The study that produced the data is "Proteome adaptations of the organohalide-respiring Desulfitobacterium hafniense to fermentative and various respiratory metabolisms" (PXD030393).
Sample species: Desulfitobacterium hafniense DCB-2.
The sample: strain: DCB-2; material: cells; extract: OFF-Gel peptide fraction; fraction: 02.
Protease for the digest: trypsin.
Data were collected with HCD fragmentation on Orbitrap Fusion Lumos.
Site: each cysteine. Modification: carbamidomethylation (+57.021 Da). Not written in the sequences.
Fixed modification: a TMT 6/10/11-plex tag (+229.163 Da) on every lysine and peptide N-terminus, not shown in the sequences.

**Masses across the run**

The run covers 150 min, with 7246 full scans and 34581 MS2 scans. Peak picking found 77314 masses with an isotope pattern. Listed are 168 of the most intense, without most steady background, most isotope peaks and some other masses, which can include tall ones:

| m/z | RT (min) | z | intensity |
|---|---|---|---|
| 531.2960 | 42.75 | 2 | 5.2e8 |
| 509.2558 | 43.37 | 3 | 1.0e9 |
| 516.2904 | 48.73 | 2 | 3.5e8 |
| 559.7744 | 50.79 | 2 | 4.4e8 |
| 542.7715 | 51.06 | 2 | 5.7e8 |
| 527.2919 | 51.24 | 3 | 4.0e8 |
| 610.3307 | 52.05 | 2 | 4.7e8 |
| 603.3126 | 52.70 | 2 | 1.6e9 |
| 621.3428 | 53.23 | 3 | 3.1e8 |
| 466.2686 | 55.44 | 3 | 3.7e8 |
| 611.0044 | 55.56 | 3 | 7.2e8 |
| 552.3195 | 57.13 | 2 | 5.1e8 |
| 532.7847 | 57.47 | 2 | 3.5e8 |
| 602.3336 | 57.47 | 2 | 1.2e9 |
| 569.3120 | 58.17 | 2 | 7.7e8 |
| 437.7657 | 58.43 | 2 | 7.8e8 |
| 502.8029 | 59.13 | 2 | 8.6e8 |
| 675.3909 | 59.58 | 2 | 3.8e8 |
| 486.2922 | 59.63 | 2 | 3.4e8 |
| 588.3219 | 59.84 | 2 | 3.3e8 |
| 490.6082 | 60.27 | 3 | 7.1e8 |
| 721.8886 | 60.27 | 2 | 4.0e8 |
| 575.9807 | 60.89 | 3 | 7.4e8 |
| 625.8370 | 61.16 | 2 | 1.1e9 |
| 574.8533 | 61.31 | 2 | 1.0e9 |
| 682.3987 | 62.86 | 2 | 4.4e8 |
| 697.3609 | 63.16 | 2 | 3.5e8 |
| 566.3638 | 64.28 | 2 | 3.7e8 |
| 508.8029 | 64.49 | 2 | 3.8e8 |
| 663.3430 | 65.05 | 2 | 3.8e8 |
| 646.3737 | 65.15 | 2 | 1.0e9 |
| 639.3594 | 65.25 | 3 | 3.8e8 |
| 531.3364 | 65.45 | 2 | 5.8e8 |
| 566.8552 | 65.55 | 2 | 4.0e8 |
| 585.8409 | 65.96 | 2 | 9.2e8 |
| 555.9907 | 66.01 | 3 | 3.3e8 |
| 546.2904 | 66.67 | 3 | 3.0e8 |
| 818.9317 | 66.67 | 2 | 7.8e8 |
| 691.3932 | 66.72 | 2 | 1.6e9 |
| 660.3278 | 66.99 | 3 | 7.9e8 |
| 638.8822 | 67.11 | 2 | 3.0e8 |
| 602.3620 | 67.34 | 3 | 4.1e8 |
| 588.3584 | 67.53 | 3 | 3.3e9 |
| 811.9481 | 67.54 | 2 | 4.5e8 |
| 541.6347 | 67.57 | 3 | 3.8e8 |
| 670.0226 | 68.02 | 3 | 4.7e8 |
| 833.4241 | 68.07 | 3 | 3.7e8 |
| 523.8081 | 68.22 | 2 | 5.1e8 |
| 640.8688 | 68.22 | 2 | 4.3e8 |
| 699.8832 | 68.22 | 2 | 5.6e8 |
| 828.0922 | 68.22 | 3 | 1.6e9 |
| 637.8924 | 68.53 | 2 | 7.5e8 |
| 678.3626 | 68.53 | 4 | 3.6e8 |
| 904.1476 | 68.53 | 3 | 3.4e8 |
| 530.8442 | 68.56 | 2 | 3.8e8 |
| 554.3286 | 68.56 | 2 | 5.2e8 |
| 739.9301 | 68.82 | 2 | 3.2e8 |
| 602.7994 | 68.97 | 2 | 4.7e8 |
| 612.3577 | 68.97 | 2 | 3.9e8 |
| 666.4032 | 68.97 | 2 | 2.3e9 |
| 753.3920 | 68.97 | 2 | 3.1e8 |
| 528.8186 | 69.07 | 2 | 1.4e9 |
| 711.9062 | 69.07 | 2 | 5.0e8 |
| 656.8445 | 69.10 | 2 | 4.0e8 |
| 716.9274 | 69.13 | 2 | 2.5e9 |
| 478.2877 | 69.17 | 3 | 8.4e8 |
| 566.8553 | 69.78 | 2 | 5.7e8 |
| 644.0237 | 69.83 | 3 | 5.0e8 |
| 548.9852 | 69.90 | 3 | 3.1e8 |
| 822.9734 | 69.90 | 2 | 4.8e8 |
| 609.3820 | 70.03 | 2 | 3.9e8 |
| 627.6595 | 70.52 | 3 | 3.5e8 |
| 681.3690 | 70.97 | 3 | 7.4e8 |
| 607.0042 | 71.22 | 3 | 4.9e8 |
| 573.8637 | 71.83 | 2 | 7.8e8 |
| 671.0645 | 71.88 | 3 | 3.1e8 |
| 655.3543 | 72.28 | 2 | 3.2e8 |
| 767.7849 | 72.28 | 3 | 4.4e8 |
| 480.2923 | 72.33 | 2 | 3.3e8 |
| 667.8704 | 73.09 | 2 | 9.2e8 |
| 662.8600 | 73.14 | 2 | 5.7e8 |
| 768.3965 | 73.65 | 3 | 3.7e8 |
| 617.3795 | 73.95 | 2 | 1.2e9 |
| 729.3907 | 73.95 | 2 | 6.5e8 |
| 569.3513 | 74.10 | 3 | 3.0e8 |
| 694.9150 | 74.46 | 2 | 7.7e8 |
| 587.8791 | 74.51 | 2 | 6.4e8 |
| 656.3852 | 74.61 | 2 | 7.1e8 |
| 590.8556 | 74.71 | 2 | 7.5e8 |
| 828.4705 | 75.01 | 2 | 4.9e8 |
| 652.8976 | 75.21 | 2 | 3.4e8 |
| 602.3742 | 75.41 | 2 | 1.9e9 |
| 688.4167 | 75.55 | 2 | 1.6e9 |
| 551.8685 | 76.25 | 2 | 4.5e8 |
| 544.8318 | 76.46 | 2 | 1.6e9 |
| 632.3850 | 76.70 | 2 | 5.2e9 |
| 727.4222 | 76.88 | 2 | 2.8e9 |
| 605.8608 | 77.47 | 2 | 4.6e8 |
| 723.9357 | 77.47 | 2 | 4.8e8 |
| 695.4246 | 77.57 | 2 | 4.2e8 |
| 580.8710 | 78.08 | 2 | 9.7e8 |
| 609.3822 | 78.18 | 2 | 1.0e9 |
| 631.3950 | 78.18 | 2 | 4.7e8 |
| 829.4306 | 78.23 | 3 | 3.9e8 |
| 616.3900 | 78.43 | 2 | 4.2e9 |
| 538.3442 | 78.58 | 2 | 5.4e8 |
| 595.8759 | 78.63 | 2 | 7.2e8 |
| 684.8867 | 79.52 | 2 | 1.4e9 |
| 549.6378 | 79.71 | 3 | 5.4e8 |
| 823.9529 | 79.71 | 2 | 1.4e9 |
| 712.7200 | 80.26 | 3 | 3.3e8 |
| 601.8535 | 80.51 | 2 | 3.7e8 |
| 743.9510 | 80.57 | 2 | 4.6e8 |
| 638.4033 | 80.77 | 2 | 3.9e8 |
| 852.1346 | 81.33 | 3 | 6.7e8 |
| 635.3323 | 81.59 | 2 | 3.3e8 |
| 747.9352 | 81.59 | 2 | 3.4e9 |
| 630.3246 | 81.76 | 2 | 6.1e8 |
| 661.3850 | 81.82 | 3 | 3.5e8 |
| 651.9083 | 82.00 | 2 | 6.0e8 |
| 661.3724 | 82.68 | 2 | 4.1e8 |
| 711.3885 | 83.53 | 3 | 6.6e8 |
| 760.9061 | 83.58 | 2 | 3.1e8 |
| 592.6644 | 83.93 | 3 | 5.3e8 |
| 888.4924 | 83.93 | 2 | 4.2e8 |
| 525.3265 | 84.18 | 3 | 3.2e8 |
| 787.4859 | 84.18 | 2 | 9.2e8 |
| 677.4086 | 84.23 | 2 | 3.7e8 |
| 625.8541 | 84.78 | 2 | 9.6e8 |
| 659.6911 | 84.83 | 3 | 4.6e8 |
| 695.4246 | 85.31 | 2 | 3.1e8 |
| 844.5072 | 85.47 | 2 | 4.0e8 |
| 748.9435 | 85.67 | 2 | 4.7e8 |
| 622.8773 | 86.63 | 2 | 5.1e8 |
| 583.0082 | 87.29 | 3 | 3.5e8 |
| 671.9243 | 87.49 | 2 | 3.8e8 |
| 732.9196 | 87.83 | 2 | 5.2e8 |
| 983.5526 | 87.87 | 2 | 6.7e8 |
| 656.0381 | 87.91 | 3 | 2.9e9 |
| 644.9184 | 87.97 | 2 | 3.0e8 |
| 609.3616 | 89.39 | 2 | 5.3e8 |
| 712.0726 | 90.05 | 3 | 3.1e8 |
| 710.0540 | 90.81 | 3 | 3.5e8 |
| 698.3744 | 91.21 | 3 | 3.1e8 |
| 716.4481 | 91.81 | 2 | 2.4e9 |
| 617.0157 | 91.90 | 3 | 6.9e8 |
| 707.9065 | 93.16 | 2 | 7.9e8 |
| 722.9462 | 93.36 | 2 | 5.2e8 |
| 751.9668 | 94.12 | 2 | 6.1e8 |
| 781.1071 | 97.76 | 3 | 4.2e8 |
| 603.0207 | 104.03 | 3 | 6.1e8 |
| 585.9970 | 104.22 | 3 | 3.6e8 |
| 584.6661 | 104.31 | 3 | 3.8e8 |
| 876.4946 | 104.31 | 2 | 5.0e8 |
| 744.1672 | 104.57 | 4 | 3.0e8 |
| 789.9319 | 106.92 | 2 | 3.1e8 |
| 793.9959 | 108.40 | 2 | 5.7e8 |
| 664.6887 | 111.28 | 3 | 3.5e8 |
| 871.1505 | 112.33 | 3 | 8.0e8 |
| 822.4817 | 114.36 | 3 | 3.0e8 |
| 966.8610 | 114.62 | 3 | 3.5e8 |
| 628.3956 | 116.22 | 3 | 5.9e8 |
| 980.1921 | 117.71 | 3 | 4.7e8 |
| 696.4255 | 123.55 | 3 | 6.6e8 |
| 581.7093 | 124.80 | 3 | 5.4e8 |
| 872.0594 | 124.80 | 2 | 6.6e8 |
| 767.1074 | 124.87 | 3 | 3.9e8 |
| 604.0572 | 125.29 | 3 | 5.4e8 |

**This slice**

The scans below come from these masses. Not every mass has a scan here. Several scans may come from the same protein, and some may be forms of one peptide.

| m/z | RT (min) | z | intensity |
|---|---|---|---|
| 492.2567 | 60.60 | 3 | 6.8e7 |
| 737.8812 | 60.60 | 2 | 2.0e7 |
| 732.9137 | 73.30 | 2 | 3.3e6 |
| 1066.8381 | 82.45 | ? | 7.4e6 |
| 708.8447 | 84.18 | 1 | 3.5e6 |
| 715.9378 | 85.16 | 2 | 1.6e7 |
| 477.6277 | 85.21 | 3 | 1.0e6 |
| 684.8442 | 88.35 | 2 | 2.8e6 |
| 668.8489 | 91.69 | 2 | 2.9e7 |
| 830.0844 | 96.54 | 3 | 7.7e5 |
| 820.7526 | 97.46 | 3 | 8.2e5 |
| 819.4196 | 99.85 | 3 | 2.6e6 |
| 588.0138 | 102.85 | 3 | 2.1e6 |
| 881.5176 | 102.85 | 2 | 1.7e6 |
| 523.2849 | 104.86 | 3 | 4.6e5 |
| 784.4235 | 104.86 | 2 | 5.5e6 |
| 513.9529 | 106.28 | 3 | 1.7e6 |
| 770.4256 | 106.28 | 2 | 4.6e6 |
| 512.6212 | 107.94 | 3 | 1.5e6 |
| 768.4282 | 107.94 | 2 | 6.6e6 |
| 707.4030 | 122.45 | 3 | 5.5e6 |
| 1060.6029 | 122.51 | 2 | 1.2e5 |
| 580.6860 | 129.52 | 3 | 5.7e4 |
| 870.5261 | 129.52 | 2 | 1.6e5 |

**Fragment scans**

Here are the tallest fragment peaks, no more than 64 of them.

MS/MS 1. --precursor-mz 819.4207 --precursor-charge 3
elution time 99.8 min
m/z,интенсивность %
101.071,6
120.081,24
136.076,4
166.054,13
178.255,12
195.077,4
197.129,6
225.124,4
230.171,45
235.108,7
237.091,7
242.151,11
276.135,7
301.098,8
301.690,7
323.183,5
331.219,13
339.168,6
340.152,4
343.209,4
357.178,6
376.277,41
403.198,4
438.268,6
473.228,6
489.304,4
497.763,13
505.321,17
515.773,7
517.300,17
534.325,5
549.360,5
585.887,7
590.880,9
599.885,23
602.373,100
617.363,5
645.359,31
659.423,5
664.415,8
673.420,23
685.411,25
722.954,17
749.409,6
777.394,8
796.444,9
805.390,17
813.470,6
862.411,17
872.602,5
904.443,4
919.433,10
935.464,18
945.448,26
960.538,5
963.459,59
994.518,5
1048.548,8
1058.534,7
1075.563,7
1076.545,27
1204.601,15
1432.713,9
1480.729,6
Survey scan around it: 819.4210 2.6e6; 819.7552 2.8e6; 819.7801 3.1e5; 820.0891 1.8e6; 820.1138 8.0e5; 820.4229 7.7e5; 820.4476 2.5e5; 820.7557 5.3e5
Ions assigned: 101.071 imm(Q), 120.081 imm(F), 230.171 whole tag, 242.151 int(IQ), 276.135 int(FQ), 301.690 y3^2, 331.219 b1, 357.178 int(QLD), 376.277 y1, 489.304 a2, 505.321 y2, 517.300 b2, 602.373 y3, 617.363 a3, 645.359 b3, 685.411 y4-64, 749.409 y4, 777.394 a4, 805.390 b4, 813.470 y5-64, 862.411 b5, 935.464 a6, 945.448 b6-18, 960.538 y6-64, 963.459 b6, 1048.548 a7, 1058.534 b7-18, 1075.563 y7-64, 1076.545 b7, 1204.601 b8, 1432.713 b10
Possible sequences:
1. TWQCGTIQLDFQM[Oxidation]PEK (99%)

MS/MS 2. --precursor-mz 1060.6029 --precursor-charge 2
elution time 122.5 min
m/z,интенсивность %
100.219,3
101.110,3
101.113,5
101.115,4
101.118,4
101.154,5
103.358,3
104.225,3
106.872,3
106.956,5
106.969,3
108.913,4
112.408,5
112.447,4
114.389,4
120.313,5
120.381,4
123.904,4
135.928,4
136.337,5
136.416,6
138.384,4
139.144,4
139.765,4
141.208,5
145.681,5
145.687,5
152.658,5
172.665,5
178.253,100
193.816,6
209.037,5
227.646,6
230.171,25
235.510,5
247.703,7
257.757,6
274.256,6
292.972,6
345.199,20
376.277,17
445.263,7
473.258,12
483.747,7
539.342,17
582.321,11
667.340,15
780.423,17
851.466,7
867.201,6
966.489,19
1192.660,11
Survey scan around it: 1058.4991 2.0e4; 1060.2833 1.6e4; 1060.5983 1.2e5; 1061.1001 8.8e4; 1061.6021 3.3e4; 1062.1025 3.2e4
Ions assigned: 230.171 whole tag, 345.199 b1, 376.277 y1, 445.263 a2, 473.258 b2, 483.747 b7^2, 539.342 y2, 582.321 a3, 667.340 b4, 780.423 b5, 851.466 b6, 966.489 b7, 1192.660 b9
Possible sequences:
1. DQHGIADLIEFLYK (99%)

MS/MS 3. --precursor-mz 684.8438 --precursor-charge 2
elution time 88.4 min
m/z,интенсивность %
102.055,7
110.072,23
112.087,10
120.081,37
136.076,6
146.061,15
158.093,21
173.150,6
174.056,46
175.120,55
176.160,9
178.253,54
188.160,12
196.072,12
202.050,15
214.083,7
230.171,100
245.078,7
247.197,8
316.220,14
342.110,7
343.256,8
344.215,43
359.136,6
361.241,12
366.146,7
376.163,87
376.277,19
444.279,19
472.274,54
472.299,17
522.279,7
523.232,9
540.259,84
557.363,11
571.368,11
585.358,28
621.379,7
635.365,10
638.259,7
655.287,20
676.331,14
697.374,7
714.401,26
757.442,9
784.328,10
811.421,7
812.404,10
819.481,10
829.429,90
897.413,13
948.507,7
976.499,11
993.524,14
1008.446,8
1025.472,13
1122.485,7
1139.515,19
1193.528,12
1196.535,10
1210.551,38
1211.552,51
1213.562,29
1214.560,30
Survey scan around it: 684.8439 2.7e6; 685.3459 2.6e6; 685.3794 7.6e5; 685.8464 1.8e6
Ions assigned: 102.055 imm(E), 112.087 imm(R-17), 120.081 imm(F), 158.093 y1-17, 175.120 y1, 230.171 whole tag, 245.078 int(ED), 316.220 a1, 344.215 b1, 366.146 int(FW[Dioxidation]), 376.163 y2-17, 444.279 a2, 472.274 b2, 523.232 y3-17, 540.259 y3, 557.363 a3, 585.358 b3, 638.259 y4-17, 655.287 y4, 676.331 precursor-17^2, 697.374 b4-17, 714.401 b4, 784.328 y5, 811.421 b5-18, 812.404 b5-17, 829.429 b5, 897.413 y6, 948.507 a6, 976.499 b6, 1008.446 y7-17, 1025.472 y7
Possible sequences:
1. NQLEDFW[Dioxidation]R (90%)

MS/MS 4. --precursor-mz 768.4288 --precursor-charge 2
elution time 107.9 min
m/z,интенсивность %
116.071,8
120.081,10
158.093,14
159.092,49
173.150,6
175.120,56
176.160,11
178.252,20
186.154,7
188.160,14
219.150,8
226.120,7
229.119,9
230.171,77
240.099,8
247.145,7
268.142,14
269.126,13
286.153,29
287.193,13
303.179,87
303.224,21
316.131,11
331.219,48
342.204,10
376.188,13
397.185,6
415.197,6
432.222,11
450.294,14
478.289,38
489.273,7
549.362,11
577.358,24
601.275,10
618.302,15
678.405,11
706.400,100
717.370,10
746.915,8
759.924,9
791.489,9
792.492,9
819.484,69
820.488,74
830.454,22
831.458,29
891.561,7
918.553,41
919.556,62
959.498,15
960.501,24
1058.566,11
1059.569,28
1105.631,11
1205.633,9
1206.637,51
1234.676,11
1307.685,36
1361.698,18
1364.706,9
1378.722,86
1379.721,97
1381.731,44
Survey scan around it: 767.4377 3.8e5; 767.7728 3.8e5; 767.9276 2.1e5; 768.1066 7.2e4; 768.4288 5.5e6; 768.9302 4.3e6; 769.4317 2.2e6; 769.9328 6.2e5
Ions assigned: 120.081 imm(F), 158.093 y1-17, 159.092 imm(W), 175.120 y1, 219.150 int(FV-28), 229.119 int(VE), 230.171 whole tag, 247.145 int(FV), 286.153 y2-17, 303.179 y2, 303.224 a1, 316.131 int(WE), 331.219 b1, 342.204 int(VEL), 376.188 int(FVE), 415.197 y3-17, 432.222 y3, 450.294 a2, 478.289 b2, 489.273 int(FVEL), 549.362 a3, 577.358 b3, 601.275 y4-17, 618.302 y4, 678.405 a4, 706.400 b4, 717.370 y5, 791.489 a5, 819.484 b5, 830.454 y6, 918.553 b6, 959.498 y7, 1058.566 y8, 1205.633 y9
Possible sequences:
1. TFVELVWEQR (99%)

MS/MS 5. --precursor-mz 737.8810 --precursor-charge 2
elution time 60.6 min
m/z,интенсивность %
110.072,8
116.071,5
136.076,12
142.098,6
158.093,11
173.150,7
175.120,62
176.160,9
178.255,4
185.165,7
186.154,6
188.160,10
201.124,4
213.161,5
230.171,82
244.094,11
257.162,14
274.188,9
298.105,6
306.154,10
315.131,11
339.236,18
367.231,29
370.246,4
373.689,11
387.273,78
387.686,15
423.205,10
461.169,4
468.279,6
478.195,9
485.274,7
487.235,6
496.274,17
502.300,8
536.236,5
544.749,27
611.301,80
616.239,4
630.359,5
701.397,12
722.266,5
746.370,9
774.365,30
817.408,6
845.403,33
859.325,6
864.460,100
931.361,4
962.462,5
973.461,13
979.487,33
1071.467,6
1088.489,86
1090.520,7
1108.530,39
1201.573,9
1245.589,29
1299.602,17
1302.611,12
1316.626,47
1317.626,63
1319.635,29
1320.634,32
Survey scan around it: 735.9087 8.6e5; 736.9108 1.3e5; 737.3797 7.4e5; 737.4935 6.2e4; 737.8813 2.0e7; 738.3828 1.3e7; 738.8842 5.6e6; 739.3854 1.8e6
Ions assigned: 110.072 imm(H), 136.076 imm(Y), 158.093 y1-17, 175.120 y1, 185.165 int(IV-28), 213.161 int(IV), 230.171 whole tag, 244.094 int(QD), 257.162 y2-17, 274.188 y2, 315.131 int(AQD), 339.236 a1, 367.231 b1, 370.246 y3-17, 387.273 y3, 423.205 b5^2, 468.279 a2, 478.195 int(DYAQ), 485.274 y4-17, 487.235 b6^2, 496.274 b2, 502.300 y4, 536.236 b7-17^2, 544.749 b7^2, 611.301 b3, 630.359 y5, 701.397 y6, 746.370 a4, 774.365 b4, 817.408 a5, 845.403 b5, 864.460 y7, 962.462 y8-17, 973.461 b6, 979.487 y8, 1071.467 b7-17, 1088.489 b7, 1090.520 y9-18, 1108.530 y9, 1201.573 b8
Possible sequences:
1. HEDYAQDIVR (99%)

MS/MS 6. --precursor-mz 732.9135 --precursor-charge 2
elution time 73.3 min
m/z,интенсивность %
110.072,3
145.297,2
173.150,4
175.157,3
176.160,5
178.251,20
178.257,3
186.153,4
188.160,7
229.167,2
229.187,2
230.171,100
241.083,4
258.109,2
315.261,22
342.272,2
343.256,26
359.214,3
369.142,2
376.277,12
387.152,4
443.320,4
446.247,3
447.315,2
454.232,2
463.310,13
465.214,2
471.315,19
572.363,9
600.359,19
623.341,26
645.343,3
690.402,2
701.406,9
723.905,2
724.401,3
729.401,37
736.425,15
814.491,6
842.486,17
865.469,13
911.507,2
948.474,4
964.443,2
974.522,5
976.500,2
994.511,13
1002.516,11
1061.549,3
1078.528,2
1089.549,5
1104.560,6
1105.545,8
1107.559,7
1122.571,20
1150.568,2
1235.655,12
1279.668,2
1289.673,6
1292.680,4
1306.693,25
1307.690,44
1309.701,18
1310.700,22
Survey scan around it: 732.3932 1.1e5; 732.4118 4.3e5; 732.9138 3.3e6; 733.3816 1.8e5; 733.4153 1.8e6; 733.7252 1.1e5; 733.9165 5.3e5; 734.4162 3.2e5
Ions assigned: 230.171 whole tag, 258.109 int(QE), 315.261 a1, 343.256 b1, 369.142 int(QEE-18), 376.277 y1, 387.152 int(QEE), 443.320 a2, 463.310 y2, 471.315 b2, 572.363 a3, 600.359 b3, 623.341 y3, 701.406 a4, 723.905 precursor-18^2, 724.401 precursor-17^2, 729.401 b4, 736.425 y4, 814.491 a5, 842.486 b5, 865.469 y5, 974.522 a6, 976.500 y6-18, 994.511 y6, 1002.516 b6, 1061.549 a7, 1089.549 b7, 1104.560 y7-18, 1105.545 y7-17, 1122.571 y7
Possible sequences:
1. IQEEICSK (99%)

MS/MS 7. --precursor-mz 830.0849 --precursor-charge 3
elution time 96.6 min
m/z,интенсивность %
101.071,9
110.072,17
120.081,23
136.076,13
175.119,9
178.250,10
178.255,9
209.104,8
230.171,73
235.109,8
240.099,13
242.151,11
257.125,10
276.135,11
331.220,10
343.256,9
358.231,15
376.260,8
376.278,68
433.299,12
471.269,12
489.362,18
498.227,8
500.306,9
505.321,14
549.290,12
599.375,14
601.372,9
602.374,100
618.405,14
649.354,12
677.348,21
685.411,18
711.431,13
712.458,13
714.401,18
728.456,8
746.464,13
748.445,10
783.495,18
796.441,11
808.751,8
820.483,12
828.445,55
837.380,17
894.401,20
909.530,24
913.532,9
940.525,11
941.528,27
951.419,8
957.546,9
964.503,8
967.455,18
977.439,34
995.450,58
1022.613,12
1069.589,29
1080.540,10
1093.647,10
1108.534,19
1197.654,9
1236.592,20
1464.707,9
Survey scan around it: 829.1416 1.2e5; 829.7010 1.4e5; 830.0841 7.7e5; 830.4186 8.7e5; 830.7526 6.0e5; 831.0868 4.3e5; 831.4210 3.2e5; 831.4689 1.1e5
Compared with scan 1, the neutral mass is about 31.99 Da heavier. Shared peaks include that scan's b1, y1, y2 and y3. Shifted by that mass: that scan's b2 to 549.290, b3 to 677.348, b4 to 837.380, b5 to 894.401, b6 to 995.450.
Ions assigned: 101.071 imm(Q), 120.081 imm(F), 230.171 whole tag, 331.220 b1, 376.278 y1, 505.321 y2, 549.290 b2, 602.374 y3, 649.354 a3, 677.348 b3, 685.411 y4-64, 808.751 precursor-64^3, 837.380 b4, 894.401 b5, 967.455 a6, 977.439 b6-18, 995.450 b6, 1080.540 a7, 1108.534 b7, 1236.592 b8, 1464.707 b10
Possible sequences:
1. TW[Dioxidation]QCGTIQLDFQM[Oxidation]PEK (90%)

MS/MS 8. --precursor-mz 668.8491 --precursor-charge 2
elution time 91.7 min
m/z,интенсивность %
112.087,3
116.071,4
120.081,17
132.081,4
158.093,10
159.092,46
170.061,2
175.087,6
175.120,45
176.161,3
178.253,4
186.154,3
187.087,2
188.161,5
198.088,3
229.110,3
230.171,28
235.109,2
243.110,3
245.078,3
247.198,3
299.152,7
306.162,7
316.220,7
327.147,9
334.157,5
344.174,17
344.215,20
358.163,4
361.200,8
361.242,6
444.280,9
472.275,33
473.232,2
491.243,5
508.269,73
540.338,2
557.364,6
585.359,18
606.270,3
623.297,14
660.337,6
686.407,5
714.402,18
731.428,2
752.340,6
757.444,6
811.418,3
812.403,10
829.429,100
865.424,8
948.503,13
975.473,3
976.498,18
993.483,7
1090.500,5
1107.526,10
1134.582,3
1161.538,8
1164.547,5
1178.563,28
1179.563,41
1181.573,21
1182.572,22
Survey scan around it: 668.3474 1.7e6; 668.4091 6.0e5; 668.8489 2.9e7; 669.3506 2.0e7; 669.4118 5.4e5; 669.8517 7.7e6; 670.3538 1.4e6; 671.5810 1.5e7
Compared with scan 3, the neutral mass is about 31.99 Da lighter. Shared peaks include that scan's b1, b2, b3, b4, b5, b6 and y1. Shifted by that mass: scan 3's y3 to 508.269, y4 to 623.297, y5 to 752.340, y6 to 865.424, y7 to 993.483.
Ions assigned: 112.087 imm(R-17), 120.081 imm(F), 158.093 y1-17, 159.092 imm(W), 175.120 y1, 230.171 whole tag, 245.078 int(ED), 306.162 int(FW-28), 316.220 a1, 334.157 int(FW), 344.174 y2-17, 344.215 b1, 358.163 int(LED), 361.200 y2, 444.280 a2, 472.275 b2, 491.243 y3-17, 508.269 y3, 557.364 a3, 585.359 b3, 606.270 y4-17, 623.297 y4, 660.337 precursor-17^2, 686.407 a4, 714.402 b4, 752.340 y5, 811.418 b5-18, 812.403 b5-17, 829.429 b5, 865.424 y6, 948.503 a6, 975.473 y7-18, 976.498 b6, 993.483 y7
Possible sequences:
1. NQLEDFWR (99%)

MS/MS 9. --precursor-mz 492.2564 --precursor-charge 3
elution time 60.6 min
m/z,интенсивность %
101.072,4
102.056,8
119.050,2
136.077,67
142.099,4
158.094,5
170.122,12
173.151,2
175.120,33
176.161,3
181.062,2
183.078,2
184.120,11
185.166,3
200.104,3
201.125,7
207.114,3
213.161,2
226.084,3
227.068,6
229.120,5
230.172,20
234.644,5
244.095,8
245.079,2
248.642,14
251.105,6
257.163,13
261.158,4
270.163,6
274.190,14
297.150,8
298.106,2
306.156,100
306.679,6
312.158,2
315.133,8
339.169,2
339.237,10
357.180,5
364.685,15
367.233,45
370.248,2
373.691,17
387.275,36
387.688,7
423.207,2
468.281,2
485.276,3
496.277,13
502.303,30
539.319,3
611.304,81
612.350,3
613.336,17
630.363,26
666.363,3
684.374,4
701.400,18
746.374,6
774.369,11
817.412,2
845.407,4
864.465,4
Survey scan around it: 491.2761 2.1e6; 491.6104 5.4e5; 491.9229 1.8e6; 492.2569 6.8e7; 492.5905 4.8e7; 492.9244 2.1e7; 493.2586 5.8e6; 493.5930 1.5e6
Same neutral mass as scan 5, in a different charge state and at about the same time. The peaks in common include that scan's b5^2, y1, y2, y3, y4, y5, y6 and y7.
Ions assigned: 101.072 imm(Q), 102.056 imm(E), 136.077 imm(Y), 158.094 y1-17, 175.120 y1, 184.120 b1^2, 185.166 int(IV-28), 200.104 int(AQ), 201.125 int(DI-28), 213.161 int(IV), 227.068 int(ED-18), 229.120 int(DI), 230.172 whole tag, 244.095 int(QD), 245.079 int(ED), 248.642 b2^2, 257.163 y2-17, 274.190 y2, 297.150 b3-18^2, 306.156 b3^2, 306.679 y5-18^2, 315.133 int(AQD), 339.237 a1, 357.180 int(QDI), 367.233 b1, 370.248 y3-17, 387.275 y3, 387.688 b4^2, 423.207 b5^2, 468.281 a2, 485.276 y4-17, 496.277 b2, 502.303 y4, 611.304 b3, 612.350 y5-18, 613.336 y5-17, 630.363 y5, 684.374 y6-17, 701.400 y6, 746.374 a4, 774.369 b4, 817.412 a5, 845.407 b5, 864.465 y7
Possible sequences:
1. HEDYAQDIVR (99%)

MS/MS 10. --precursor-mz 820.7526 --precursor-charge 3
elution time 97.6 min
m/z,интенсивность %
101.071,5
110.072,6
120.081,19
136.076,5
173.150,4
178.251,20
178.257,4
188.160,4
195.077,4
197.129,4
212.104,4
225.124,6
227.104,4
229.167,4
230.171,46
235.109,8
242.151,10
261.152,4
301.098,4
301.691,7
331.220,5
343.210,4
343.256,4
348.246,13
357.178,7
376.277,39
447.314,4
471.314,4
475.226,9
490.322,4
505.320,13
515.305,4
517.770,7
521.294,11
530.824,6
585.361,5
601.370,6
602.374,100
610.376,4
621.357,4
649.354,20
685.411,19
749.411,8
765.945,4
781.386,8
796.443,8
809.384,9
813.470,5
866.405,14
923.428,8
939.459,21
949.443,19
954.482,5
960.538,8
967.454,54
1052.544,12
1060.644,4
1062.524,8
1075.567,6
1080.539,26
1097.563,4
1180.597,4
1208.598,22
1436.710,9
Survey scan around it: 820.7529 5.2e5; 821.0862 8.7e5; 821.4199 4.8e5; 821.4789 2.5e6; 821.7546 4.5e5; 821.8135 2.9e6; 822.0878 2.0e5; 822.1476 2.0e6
Relative to scan 1, the neutral mass is about 4.00 Da heavier. Shared peaks include that scan's b1, y1, y2, y3, y3^2 and y4. Moved by the same mass: scan 1's b2 to 521.294, b3 to 649.354, b4 to 809.384, b5 to 866.405, b6 to 967.454.
Ions assigned: 101.071 imm(Q), 120.081 imm(F), 227.104 int(PE), 230.171 whole tag, 242.151 int(IQ), 301.691 y3^2, 331.220 b1, 357.178 int(QLD), 376.277 y1, 505.320 y2, 521.294 b2, 602.374 y3, 621.357 a3, 649.354 b3, 685.411 y4-64, 749.411 y4, 781.386 a4, 809.384 b4, 813.470 y5-64, 866.405 b5, 939.459 a6, 949.443 b6-18, 960.538 y6-64, 967.454 b6, 1052.544 a7, 1062.524 b7-18, 1075.567 y7-64, 1080.539 b7, 1180.597 a8, 1208.598 b8, 1436.710 b10
Possible sequences:
1. TW[Trp->Kynurenin]QCGTIQLDFQM[Oxidation]PEK (90%)

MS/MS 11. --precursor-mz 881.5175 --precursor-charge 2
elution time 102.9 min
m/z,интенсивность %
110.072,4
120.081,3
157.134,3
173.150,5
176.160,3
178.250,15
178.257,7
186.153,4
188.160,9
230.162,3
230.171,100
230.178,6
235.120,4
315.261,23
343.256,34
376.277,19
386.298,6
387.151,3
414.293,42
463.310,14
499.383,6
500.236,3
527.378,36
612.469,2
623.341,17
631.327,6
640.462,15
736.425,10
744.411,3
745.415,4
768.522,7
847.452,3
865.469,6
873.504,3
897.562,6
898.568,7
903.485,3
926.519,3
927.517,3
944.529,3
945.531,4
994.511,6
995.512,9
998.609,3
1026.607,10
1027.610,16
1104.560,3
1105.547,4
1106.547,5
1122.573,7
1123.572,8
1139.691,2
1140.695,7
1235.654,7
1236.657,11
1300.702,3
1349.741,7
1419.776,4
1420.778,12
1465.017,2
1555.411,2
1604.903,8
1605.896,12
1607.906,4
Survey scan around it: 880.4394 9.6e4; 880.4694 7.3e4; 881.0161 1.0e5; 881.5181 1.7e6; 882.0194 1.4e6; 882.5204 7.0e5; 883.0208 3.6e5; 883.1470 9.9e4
Against scan 6, the neutral mass is about 297.21 Da heavier. The peaks in common include that scan's b1, y1, y2, y3, y4, y5, y6 and y7. Shifted by that mass: that scan's b2 to 768.522 (b5 here), b3 to 897.562 (b6 here), b4 to 1026.607 (b7 here), b5 to 1139.691 (b8 here).
Ions assigned: 230.171 whole tag, 315.261 a1, 343.256 b1, 376.277 y1, 386.298 a2, 387.151 int(QEE), 414.293 b2, 463.310 y2, 499.383 a3, 500.236 int(IQEE), 527.378 b3, 612.469 a4, 623.341 y3, 640.462 b4, 736.425 y4, 768.522 b5, 847.452 y5-18, 865.469 y5, 897.562 b6, 898.568 b6 iso1, 994.511 y6, 998.609 a7, 1026.607 b7, 1104.560 y7-18, 1105.547 y7-17, 1106.547 y7-17 iso1, 1122.573 y7, 1123.572 y7 iso1, 1139.691 b8, 1235.654 y8, 1419.776 y10
Possible sequences:
1. IALIQEEICSK (99%)

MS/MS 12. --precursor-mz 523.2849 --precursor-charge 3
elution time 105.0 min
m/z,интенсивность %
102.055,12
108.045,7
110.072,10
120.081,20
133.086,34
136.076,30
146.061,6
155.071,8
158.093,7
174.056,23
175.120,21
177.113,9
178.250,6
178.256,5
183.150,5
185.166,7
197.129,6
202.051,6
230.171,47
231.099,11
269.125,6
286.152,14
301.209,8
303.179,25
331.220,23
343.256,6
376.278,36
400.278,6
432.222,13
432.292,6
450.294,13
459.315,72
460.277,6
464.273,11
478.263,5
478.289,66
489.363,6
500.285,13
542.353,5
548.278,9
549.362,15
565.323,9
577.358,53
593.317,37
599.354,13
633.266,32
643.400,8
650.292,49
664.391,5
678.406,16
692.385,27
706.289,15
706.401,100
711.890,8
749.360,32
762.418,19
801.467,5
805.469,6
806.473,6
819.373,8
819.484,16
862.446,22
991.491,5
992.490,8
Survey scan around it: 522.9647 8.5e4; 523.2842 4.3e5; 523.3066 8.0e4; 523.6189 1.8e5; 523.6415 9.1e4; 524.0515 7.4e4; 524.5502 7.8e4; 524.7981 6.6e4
Relative to scan 4, this peptide measures about 31.99 Da heavier. The peaks in common include scan 4's b1, b2, b3, b4, b5, y1, y2 and y3. Moved by the same mass: that scan's y4 to 650.292, y5 to 749.360, y6 to 862.446, y7 to 991.491.
Ions assigned: 102.055 imm(E), 120.081 imm(F), 158.093 y1-17, 175.120 y1, 230.171 whole tag, 286.152 y2-17, 303.179 y2, 331.220 b1, 432.222 y3, 450.294 a2, 460.277 b2-18, 478.289 b2, 549.362 a3, 577.358 b3, 633.266 y4-17, 650.292 y4, 678.406 a4, 706.401 b4, 749.360 y5, 801.467 b5-18, 819.484 b5, 862.446 y6, 991.491 y7
Possible sequences:
1. TFVELVW[Dioxidation]EQR (90%)

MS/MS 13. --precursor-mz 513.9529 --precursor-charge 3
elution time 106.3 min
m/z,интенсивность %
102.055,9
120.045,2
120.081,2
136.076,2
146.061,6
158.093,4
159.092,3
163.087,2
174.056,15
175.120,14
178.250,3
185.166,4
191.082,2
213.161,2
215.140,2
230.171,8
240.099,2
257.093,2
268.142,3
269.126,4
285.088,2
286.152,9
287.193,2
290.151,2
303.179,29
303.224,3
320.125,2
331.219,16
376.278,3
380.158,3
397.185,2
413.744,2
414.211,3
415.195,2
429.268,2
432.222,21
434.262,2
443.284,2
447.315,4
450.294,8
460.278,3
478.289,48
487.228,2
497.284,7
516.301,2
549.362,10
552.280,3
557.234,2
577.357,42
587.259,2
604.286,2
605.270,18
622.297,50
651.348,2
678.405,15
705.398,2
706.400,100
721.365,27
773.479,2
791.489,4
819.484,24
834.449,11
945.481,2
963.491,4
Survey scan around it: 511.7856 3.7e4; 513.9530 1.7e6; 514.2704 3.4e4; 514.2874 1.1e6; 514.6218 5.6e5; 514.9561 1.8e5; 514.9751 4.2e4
Compared with scan 4, the neutral mass is about 3.99 Da heavier. Recurring here: scan 4's b1, b2, b3, b4, b5, y1, y2 and y3. Shifted by that mass: scan 4's y4 to 622.297, y5 to 721.365, y6 to 834.449, y7 to 963.491.
Ions assigned: 102.055 imm(E), 120.081 imm(F), 158.093 y1-17, 159.092 imm(W), 175.120 y1, 185.166 int(LV-28), 213.161 int(LV), 230.171 whole tag, 286.152 y2-17, 290.151 int(VW[Trp->Kynurenin]), 303.179 y2, 303.224 a1, 320.125 int(W[Trp->Kynurenin]E), 331.219 b1, 414.211 y3-18, 415.195 y3-17, 432.222 y3, 450.294 a2, 460.278 b2-18, 478.289 b2, 549.362 a3, 577.357 b3, 604.286 y4-18, 605.270 y4-17, 622.297 y4, 678.405 a4, 706.400 b4, 721.365 y5, 791.489 a5, 819.484 b5, 834.449 y6, 945.481 y7-18, 963.491 y7
Possible sequences:
1. TFVELVW[Trp->Kynurenin]EQR (90%)

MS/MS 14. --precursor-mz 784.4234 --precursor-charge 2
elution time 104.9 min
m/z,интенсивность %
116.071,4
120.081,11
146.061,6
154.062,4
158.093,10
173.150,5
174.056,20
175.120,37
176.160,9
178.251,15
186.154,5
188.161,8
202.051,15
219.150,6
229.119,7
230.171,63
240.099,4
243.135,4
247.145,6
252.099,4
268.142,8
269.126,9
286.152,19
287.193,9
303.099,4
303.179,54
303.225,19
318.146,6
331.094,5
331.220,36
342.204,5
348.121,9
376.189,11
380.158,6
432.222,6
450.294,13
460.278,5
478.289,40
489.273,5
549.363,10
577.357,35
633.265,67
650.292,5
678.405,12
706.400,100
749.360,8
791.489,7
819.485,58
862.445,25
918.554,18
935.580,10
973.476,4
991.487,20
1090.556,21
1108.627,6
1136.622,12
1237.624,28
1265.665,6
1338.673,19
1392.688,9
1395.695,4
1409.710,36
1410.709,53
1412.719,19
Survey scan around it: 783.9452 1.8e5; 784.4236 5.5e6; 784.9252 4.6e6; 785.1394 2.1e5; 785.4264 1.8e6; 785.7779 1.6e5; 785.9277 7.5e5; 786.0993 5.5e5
Same neutral mass as scan 12, at another charge and at about the same time. Recurring here: scan 12's b5, y1, y2, y3, y4, y5, y6 and y7.
Ions assigned: 120.081 imm(F), 158.093 y1-17, 175.120 y1, 219.150 int(FV-28), 229.119 int(VE), 230.171 whole tag, 243.135 int(EL), 247.145 int(FV), 286.152 y2-17, 303.179 y2, 303.225 a1, 318.146 int(VW[Dioxidation]), 331.220 b1, 342.204 int(VEL), 348.121 int(W[Dioxidation]E), 376.189 int(FVE), 432.222 y3, 450.294 a2, 460.278 b2-18, 478.289 b2, 489.273 int(FVEL), 549.363 a3, 577.357 b3, 633.265 y4-17, 650.292 y4, 678.405 a4, 706.400 b4, 749.360 y5, 791.489 a5, 819.485 b5, 862.445 y6, 918.554 b6, 973.476 y7-18, 991.487 y7, 1090.556 y8, 1108.627 a7, 1136.622 b7, 1237.624 y9, 1265.665 b8
Possible sequences:
1. TFVELVW[Dioxidation]EQR (90%)

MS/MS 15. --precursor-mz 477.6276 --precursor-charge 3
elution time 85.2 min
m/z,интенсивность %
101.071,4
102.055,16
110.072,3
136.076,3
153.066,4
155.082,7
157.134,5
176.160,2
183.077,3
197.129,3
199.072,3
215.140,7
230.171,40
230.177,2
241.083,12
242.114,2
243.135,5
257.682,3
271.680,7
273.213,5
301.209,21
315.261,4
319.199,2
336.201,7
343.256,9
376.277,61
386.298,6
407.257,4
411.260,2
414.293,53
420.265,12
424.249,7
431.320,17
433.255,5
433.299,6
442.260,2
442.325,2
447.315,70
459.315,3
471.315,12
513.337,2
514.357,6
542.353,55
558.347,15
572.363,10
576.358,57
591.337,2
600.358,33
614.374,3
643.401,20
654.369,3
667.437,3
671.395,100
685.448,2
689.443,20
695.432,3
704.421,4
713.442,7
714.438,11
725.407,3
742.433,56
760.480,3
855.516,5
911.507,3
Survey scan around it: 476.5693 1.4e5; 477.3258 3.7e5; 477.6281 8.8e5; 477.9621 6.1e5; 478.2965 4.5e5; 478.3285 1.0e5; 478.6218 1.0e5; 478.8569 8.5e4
Ions assigned: 101.071 imm(Q), 102.055 imm(E), 215.140 int(LE-28), 230.171 whole tag, 243.135 int(LE), 273.213 a1, 301.209 b1, 376.277 y1, 386.298 a2, 414.293 b2, 447.315 y2, 514.357 a3, 542.353 b3, 558.347 y3-18, 576.358 y3, 643.401 a4, 654.369 b4-17, 671.395 b4, 689.443 y4, 714.438 a5, 725.407 b5-17, 742.433 b5, 760.480 y5, 855.516 b6
Possible sequences:
1. ALQEALEAK (99%)

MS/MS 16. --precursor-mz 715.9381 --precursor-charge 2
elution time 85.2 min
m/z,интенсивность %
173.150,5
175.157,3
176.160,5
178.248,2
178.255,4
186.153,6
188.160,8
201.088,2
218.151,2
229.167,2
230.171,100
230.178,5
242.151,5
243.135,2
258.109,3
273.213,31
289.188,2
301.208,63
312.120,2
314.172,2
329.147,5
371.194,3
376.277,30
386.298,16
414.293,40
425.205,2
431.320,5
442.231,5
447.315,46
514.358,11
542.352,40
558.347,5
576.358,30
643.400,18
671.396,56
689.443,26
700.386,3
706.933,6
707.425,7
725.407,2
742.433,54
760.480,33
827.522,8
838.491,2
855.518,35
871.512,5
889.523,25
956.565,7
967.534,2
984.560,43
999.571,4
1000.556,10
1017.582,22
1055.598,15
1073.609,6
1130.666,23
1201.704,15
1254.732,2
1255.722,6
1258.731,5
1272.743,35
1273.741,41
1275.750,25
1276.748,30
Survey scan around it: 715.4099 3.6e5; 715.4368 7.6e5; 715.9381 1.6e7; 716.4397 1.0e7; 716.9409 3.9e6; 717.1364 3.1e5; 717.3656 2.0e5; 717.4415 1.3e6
The same neutral mass as scan 15, at another charge and at about the same time. The peaks in common include scan 15's b4, b5, b6, y1, y2, y3, y4 and y5.
Ions assigned: 201.088 int(EA), 230.171 whole tag, 242.151 int(LQ), 243.135 int(LE), 258.109 int(QE), 273.213 a1, 301.208 b1, 314.172 int(EAL), 329.147 int(QEA), 371.194 int(LQE), 376.277 y1, 386.298 a2, 414.293 b2, 442.231 int(LQEA), 447.315 y2, 514.358 a3, 542.352 b3, 558.347 y3-18, 576.358 y3, 643.400 a4, 671.396 b4, 689.443 y4, 706.933 precursor-18^2, 707.425 precursor-17^2, 725.407 b5-17, 742.433 b5, 760.480 y5, 827.522 a6, 838.491 b6-17, 855.518 b6, 871.512 y6-18, 889.523 y6, 956.565 a7, 967.534 b7-17, 984.560 b7, 999.571 y7-18, 1000.556 y7-17, 1017.582 y7, 1055.598 b8, 1130.666 y8
Possible sequences:
1. ALQEALEAK (99%)

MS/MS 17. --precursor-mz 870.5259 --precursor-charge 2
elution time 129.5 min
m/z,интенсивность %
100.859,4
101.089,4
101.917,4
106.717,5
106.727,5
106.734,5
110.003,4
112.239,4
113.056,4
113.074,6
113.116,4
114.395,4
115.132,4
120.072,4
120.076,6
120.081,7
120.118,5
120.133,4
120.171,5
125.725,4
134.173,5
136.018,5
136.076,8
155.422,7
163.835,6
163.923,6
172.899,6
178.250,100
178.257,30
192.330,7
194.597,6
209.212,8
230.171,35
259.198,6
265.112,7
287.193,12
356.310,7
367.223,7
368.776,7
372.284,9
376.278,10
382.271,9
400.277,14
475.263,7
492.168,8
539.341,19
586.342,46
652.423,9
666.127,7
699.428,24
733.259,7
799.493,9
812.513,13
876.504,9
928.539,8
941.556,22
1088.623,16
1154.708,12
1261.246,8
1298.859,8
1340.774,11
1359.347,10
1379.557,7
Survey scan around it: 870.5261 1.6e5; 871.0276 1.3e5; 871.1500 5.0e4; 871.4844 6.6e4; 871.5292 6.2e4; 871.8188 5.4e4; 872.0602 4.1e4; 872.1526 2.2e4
Against scan 2, the neutral mass is about 380.15 Da lighter. Recurring here: that scan's y1 and y2. Moved by the same mass: that scan's b4 to 287.193 (b1 here), b5 to 400.277 (b2 here), b7 to 586.342 (b4 here), b9 to 812.513 (b6 here).
Ions assigned: 120.081 imm(F), 136.076 imm(Y), 230.171 whole tag, 259.198 a1, 287.193 b1, 372.284 a2, 376.278 y1, 382.271 b2-18, 400.277 b2, 539.341 y2, 586.342 b4, 652.423 y3, 699.428 b5, 799.493 y4, 812.513 b6, 928.539 y5, 941.556 b7, 1088.623 b8, 1154.708 y7, 1340.774 y9
Possible sequences:
1. GIADLIEFLYK (99%)

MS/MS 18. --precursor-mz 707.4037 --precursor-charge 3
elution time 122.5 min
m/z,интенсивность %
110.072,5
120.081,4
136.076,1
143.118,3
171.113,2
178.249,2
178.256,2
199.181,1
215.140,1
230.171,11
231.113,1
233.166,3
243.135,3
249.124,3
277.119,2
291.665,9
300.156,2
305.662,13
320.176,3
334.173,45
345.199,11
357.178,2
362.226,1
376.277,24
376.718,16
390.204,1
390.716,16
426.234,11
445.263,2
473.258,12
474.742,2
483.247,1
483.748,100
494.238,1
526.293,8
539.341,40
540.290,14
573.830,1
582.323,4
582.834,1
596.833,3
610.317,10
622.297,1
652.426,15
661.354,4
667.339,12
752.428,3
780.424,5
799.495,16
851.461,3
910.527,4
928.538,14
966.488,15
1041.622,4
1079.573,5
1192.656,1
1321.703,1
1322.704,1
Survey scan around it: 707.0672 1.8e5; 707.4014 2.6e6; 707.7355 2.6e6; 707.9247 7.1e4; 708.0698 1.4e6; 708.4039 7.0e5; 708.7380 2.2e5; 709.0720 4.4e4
The same neutral mass as scan 2, in a different charge state and at about the same time. Shared peaks include that scan's b4, b5, b6, b7, b7^2, b9, y1 and y2.
Ions assigned: 110.072 imm(H), 120.081 imm(F), 136.076 imm(Y), 143.118 int(GI-28), 171.113 int(GI), 215.140 int(IE-28), 230.171 whole tag, 243.135 int(IE), 249.124 int(EF-28), 277.119 int(EF), 300.156 int(IAD), 305.662 b3^2, 334.173 b4^2, 345.199 b1, 357.178 int(GIAD), 376.277 y1, 390.204 int(IEF), 390.716 b5^2, 426.234 b6^2, 445.263 a2, 473.258 b2, 474.742 b7-18^2, 483.748 b7^2, 539.341 y2, 540.290 b8^2, 582.323 a3, 596.833 b9^2, 610.317 b3, 652.426 y3, 661.354 b10^2, 667.339 b4, 752.428 a5, 780.424 b5, 799.495 y4, 851.461 b6, 910.527 y5-18, 928.538 y5, 966.488 b7, 1041.622 y6, 1079.573 b8, 1192.656 b9, 1321.703 b10, 1322.704 b10 iso1
Possible sequences:
1. DQHGIADLIEFLYK (99%)

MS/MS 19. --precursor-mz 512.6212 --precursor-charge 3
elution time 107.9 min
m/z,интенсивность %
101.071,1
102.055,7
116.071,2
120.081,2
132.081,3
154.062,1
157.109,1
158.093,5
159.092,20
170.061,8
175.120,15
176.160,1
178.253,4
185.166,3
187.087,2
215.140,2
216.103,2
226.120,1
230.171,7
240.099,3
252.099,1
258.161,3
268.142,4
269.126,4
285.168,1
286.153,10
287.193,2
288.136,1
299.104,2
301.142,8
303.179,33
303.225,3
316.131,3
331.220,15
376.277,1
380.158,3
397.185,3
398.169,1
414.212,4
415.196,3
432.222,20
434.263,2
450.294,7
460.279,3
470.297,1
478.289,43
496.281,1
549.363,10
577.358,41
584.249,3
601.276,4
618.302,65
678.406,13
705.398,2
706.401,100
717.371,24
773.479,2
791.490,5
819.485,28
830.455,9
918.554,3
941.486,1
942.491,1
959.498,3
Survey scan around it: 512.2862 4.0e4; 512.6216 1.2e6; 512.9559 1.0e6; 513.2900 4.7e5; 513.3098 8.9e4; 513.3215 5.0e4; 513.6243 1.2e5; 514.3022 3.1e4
The same neutral mass as scan 4, in a different charge state and at about the same time. Recurring here: scan 4's b6, y1, y2, y3, y4, y5, y6 and y7.
Ions assigned: 101.071 imm(Q), 102.055 imm(E), 120.081 imm(F), 157.109 y1-18, 158.093 y1-17, 159.092 imm(W), 175.120 y1, 230.171 whole tag, 285.168 y2-18, 286.153 y2-17, 288.136 int(WE-28), 301.142 y4-17^2, 303.179 y2, 303.225 a1, 316.131 int(WE), 331.220 b1, 414.212 y3-18, 415.196 y3-17, 432.222 y3, 450.294 a2, 460.279 b2-18, 478.289 b2, 549.363 a3, 577.358 b3, 601.276 y4-17, 618.302 y4, 678.406 a4, 706.401 b4, 717.371 y5, 791.490 a5, 819.485 b5, 830.455 y6, 918.554 b6, 941.486 y7-18, 942.491 y7-18 iso1, 959.498 y7
Possible sequences:
1. TFVELVWEQR (99%)

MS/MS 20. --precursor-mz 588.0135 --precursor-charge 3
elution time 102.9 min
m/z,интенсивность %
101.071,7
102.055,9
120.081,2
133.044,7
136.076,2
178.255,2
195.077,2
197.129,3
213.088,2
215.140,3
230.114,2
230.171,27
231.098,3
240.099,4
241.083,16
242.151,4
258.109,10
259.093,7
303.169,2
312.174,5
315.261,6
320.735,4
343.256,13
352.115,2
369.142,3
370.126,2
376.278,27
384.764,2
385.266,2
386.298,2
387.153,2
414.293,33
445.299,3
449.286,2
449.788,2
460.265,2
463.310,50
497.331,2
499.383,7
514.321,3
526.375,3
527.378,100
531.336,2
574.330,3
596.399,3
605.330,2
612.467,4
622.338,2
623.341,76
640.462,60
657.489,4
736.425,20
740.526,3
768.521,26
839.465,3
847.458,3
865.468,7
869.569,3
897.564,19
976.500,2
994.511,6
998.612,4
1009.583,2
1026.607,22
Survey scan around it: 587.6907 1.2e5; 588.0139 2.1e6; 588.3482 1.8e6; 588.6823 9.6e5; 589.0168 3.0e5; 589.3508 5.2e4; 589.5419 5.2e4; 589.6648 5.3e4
Same neutral mass as scan 11, in a different charge state and at about the same time. Recurring here: scan 11's b6, b7, y1, y2, y3, y4, y5 and y6.
Ions assigned: 101.071 imm(Q), 102.055 imm(E), 133.044 imm(C(cam)), 230.114 int(QE-28), 230.171 whole tag, 231.098 int(EE-28), 240.099 int(QE-18), 241.083 int(EE-18), 242.151 int(IQ), 258.109 int(QE), 259.093 int(EE), 303.169 y3-18^2, 312.174 y3^2, 315.261 a1, 343.256 b1, 369.142 int(QEE-18), 376.278 y1, 386.298 a2, 387.153 int(QEE), 414.293 b2, 445.299 y2-18, 463.310 y2, 499.383 a3, 527.378 b3, 605.330 y3-18, 612.467 a4, 623.341 y3, 640.462 b4, 736.425 y4, 740.526 a5, 768.521 b5, 847.458 y5-18, 865.468 y5, 869.569 a6, 897.564 b6, 976.500 y6-18, 994.511 y6, 998.612 a7, 1009.583 b7-17, 1026.607 b7
Possible sequences:
1. IALIQEEICSK (99%)

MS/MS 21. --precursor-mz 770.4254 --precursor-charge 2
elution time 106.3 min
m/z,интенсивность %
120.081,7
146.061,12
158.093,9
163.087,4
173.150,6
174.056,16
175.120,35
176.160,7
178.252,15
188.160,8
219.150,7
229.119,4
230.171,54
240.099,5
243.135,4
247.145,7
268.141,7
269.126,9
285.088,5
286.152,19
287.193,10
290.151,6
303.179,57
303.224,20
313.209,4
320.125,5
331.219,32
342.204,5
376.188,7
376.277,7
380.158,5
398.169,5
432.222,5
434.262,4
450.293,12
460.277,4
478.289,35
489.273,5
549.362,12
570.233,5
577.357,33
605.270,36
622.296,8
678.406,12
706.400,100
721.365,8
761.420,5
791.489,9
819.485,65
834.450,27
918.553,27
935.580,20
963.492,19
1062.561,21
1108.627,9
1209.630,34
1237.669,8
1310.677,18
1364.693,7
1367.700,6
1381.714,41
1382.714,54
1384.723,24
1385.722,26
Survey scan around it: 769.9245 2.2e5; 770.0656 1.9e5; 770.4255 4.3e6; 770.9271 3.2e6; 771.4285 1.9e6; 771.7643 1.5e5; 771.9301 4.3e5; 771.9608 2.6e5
Same neutral mass as scan 13, in a different charge state and at about the same time. Shared peaks include scan 13's b5, y1, y2, y3, y4, y5, y6 and y7.
Ions assigned: 120.081 imm(F), 158.093 y1-17, 175.120 y1, 219.150 int(FV-28), 229.119 int(VE), 230.171 whole tag, 243.135 int(EL), 247.145 int(FV), 286.152 y2-17, 290.151 int(VW[Trp->Kynurenin]), 303.179 y2, 303.224 a1, 320.125 int(W[Trp->Kynurenin]E), 331.219 b1, 342.204 int(VEL), 376.188 int(FVE), 432.222 y3, 450.293 a2, 460.277 b2-18, 478.289 b2, 489.273 int(FVEL), 549.362 a3, 577.357 b3, 605.270 y4-17, 622.296 y4, 678.406 a4, 706.400 b4, 721.365 y5, 761.420 precursor-18^2, 791.489 a5, 819.485 b5, 834.450 y6, 918.553 b6, 963.492 y7, 1062.561 y8, 1108.627 b7, 1209.630 y9, 1237.669 b8
Possible sequences:
1. TFVELVW[Trp->Kynurenin]EQR (90%)

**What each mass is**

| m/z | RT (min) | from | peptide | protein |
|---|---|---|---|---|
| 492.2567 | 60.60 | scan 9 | HEDYAQDIVR | thrS |
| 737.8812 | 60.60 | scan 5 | HEDYAQDIVR | thrS |
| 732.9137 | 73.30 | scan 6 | IQEEICSK | thrS |
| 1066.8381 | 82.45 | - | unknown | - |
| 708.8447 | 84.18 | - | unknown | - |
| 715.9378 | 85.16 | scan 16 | ALQEALEAK | thrS |
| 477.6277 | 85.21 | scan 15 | ALQEALEAK | thrS |
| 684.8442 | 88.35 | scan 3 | NQLEDFW[Dioxidation]R | thrS |
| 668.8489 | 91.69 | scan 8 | NQLEDFWR | thrS |
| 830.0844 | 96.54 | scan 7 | TW[Dioxidation]QCGTIQLDFQM[Oxidation]PEK | thrS |
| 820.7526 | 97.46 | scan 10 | TW[Trp->Kynurenin]QCGTIQLDFQM[Oxidation]PEK | thrS |
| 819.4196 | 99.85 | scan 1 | TWQCGTIQLDFQM[Oxidation]PEK | thrS |
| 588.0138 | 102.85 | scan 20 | IALIQEEICSK | thrS |
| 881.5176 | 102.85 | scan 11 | IALIQEEICSK | thrS |
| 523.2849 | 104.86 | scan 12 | TFVELVW[Dioxidation]EQR | Cysteine-rich domain-containing protein (B8FYL1) |
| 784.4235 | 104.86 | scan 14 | TFVELVW[Dioxidation]EQR | Cysteine-rich domain-containing protein (B8FYL1) |
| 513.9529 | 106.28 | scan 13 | TFVELVW[Trp->Kynurenin]EQR | Cysteine-rich domain-containing protein (B8FYL1) |
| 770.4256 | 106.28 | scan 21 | TFVELVW[Trp->Kynurenin]EQR | Cysteine-rich domain-containing protein (B8FYL1) |
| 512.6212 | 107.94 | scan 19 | TFVELVWEQR | Cysteine-rich domain-containing protein (B8FYL1) |
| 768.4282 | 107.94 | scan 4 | TFVELVWEQR | Cysteine-rich domain-containing protein (B8FYL1) |
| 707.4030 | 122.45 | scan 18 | DQHGIADLIEFLYK | Cysteine-rich domain-containing protein (B8FYL1) |
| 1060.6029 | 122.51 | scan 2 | DQHGIADLIEFLYK | Cysteine-rich domain-containing protein (B8FYL1) |
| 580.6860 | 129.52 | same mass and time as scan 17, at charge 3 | GIADLIEFLYK | Cysteine-rich domain-containing protein (B8FYL1) |
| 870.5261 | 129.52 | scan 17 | GIADLIEFLYK | Cysteine-rich domain-containing protein (B8FYL1) |

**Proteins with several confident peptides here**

- Scans 1, 3, 5, 6, 7, 8, 9, 10, 11, 15, 16 and 20: 6 peptides of Threonine--tRNA ligase (thrS, B8FZH0). These scans cover residues 275-282, 439-447, 476-491, 550-559 and 625-635 of its 639 residues.
- Scans 2, 4, 12, 13, 14, 17, 18, 19 and 21: 3 peptides of Cysteine-rich domain-containing protein (Dhaf_2911, B8FYL1). These scans cover residues 209-218 and 322-335 of its 339 residues.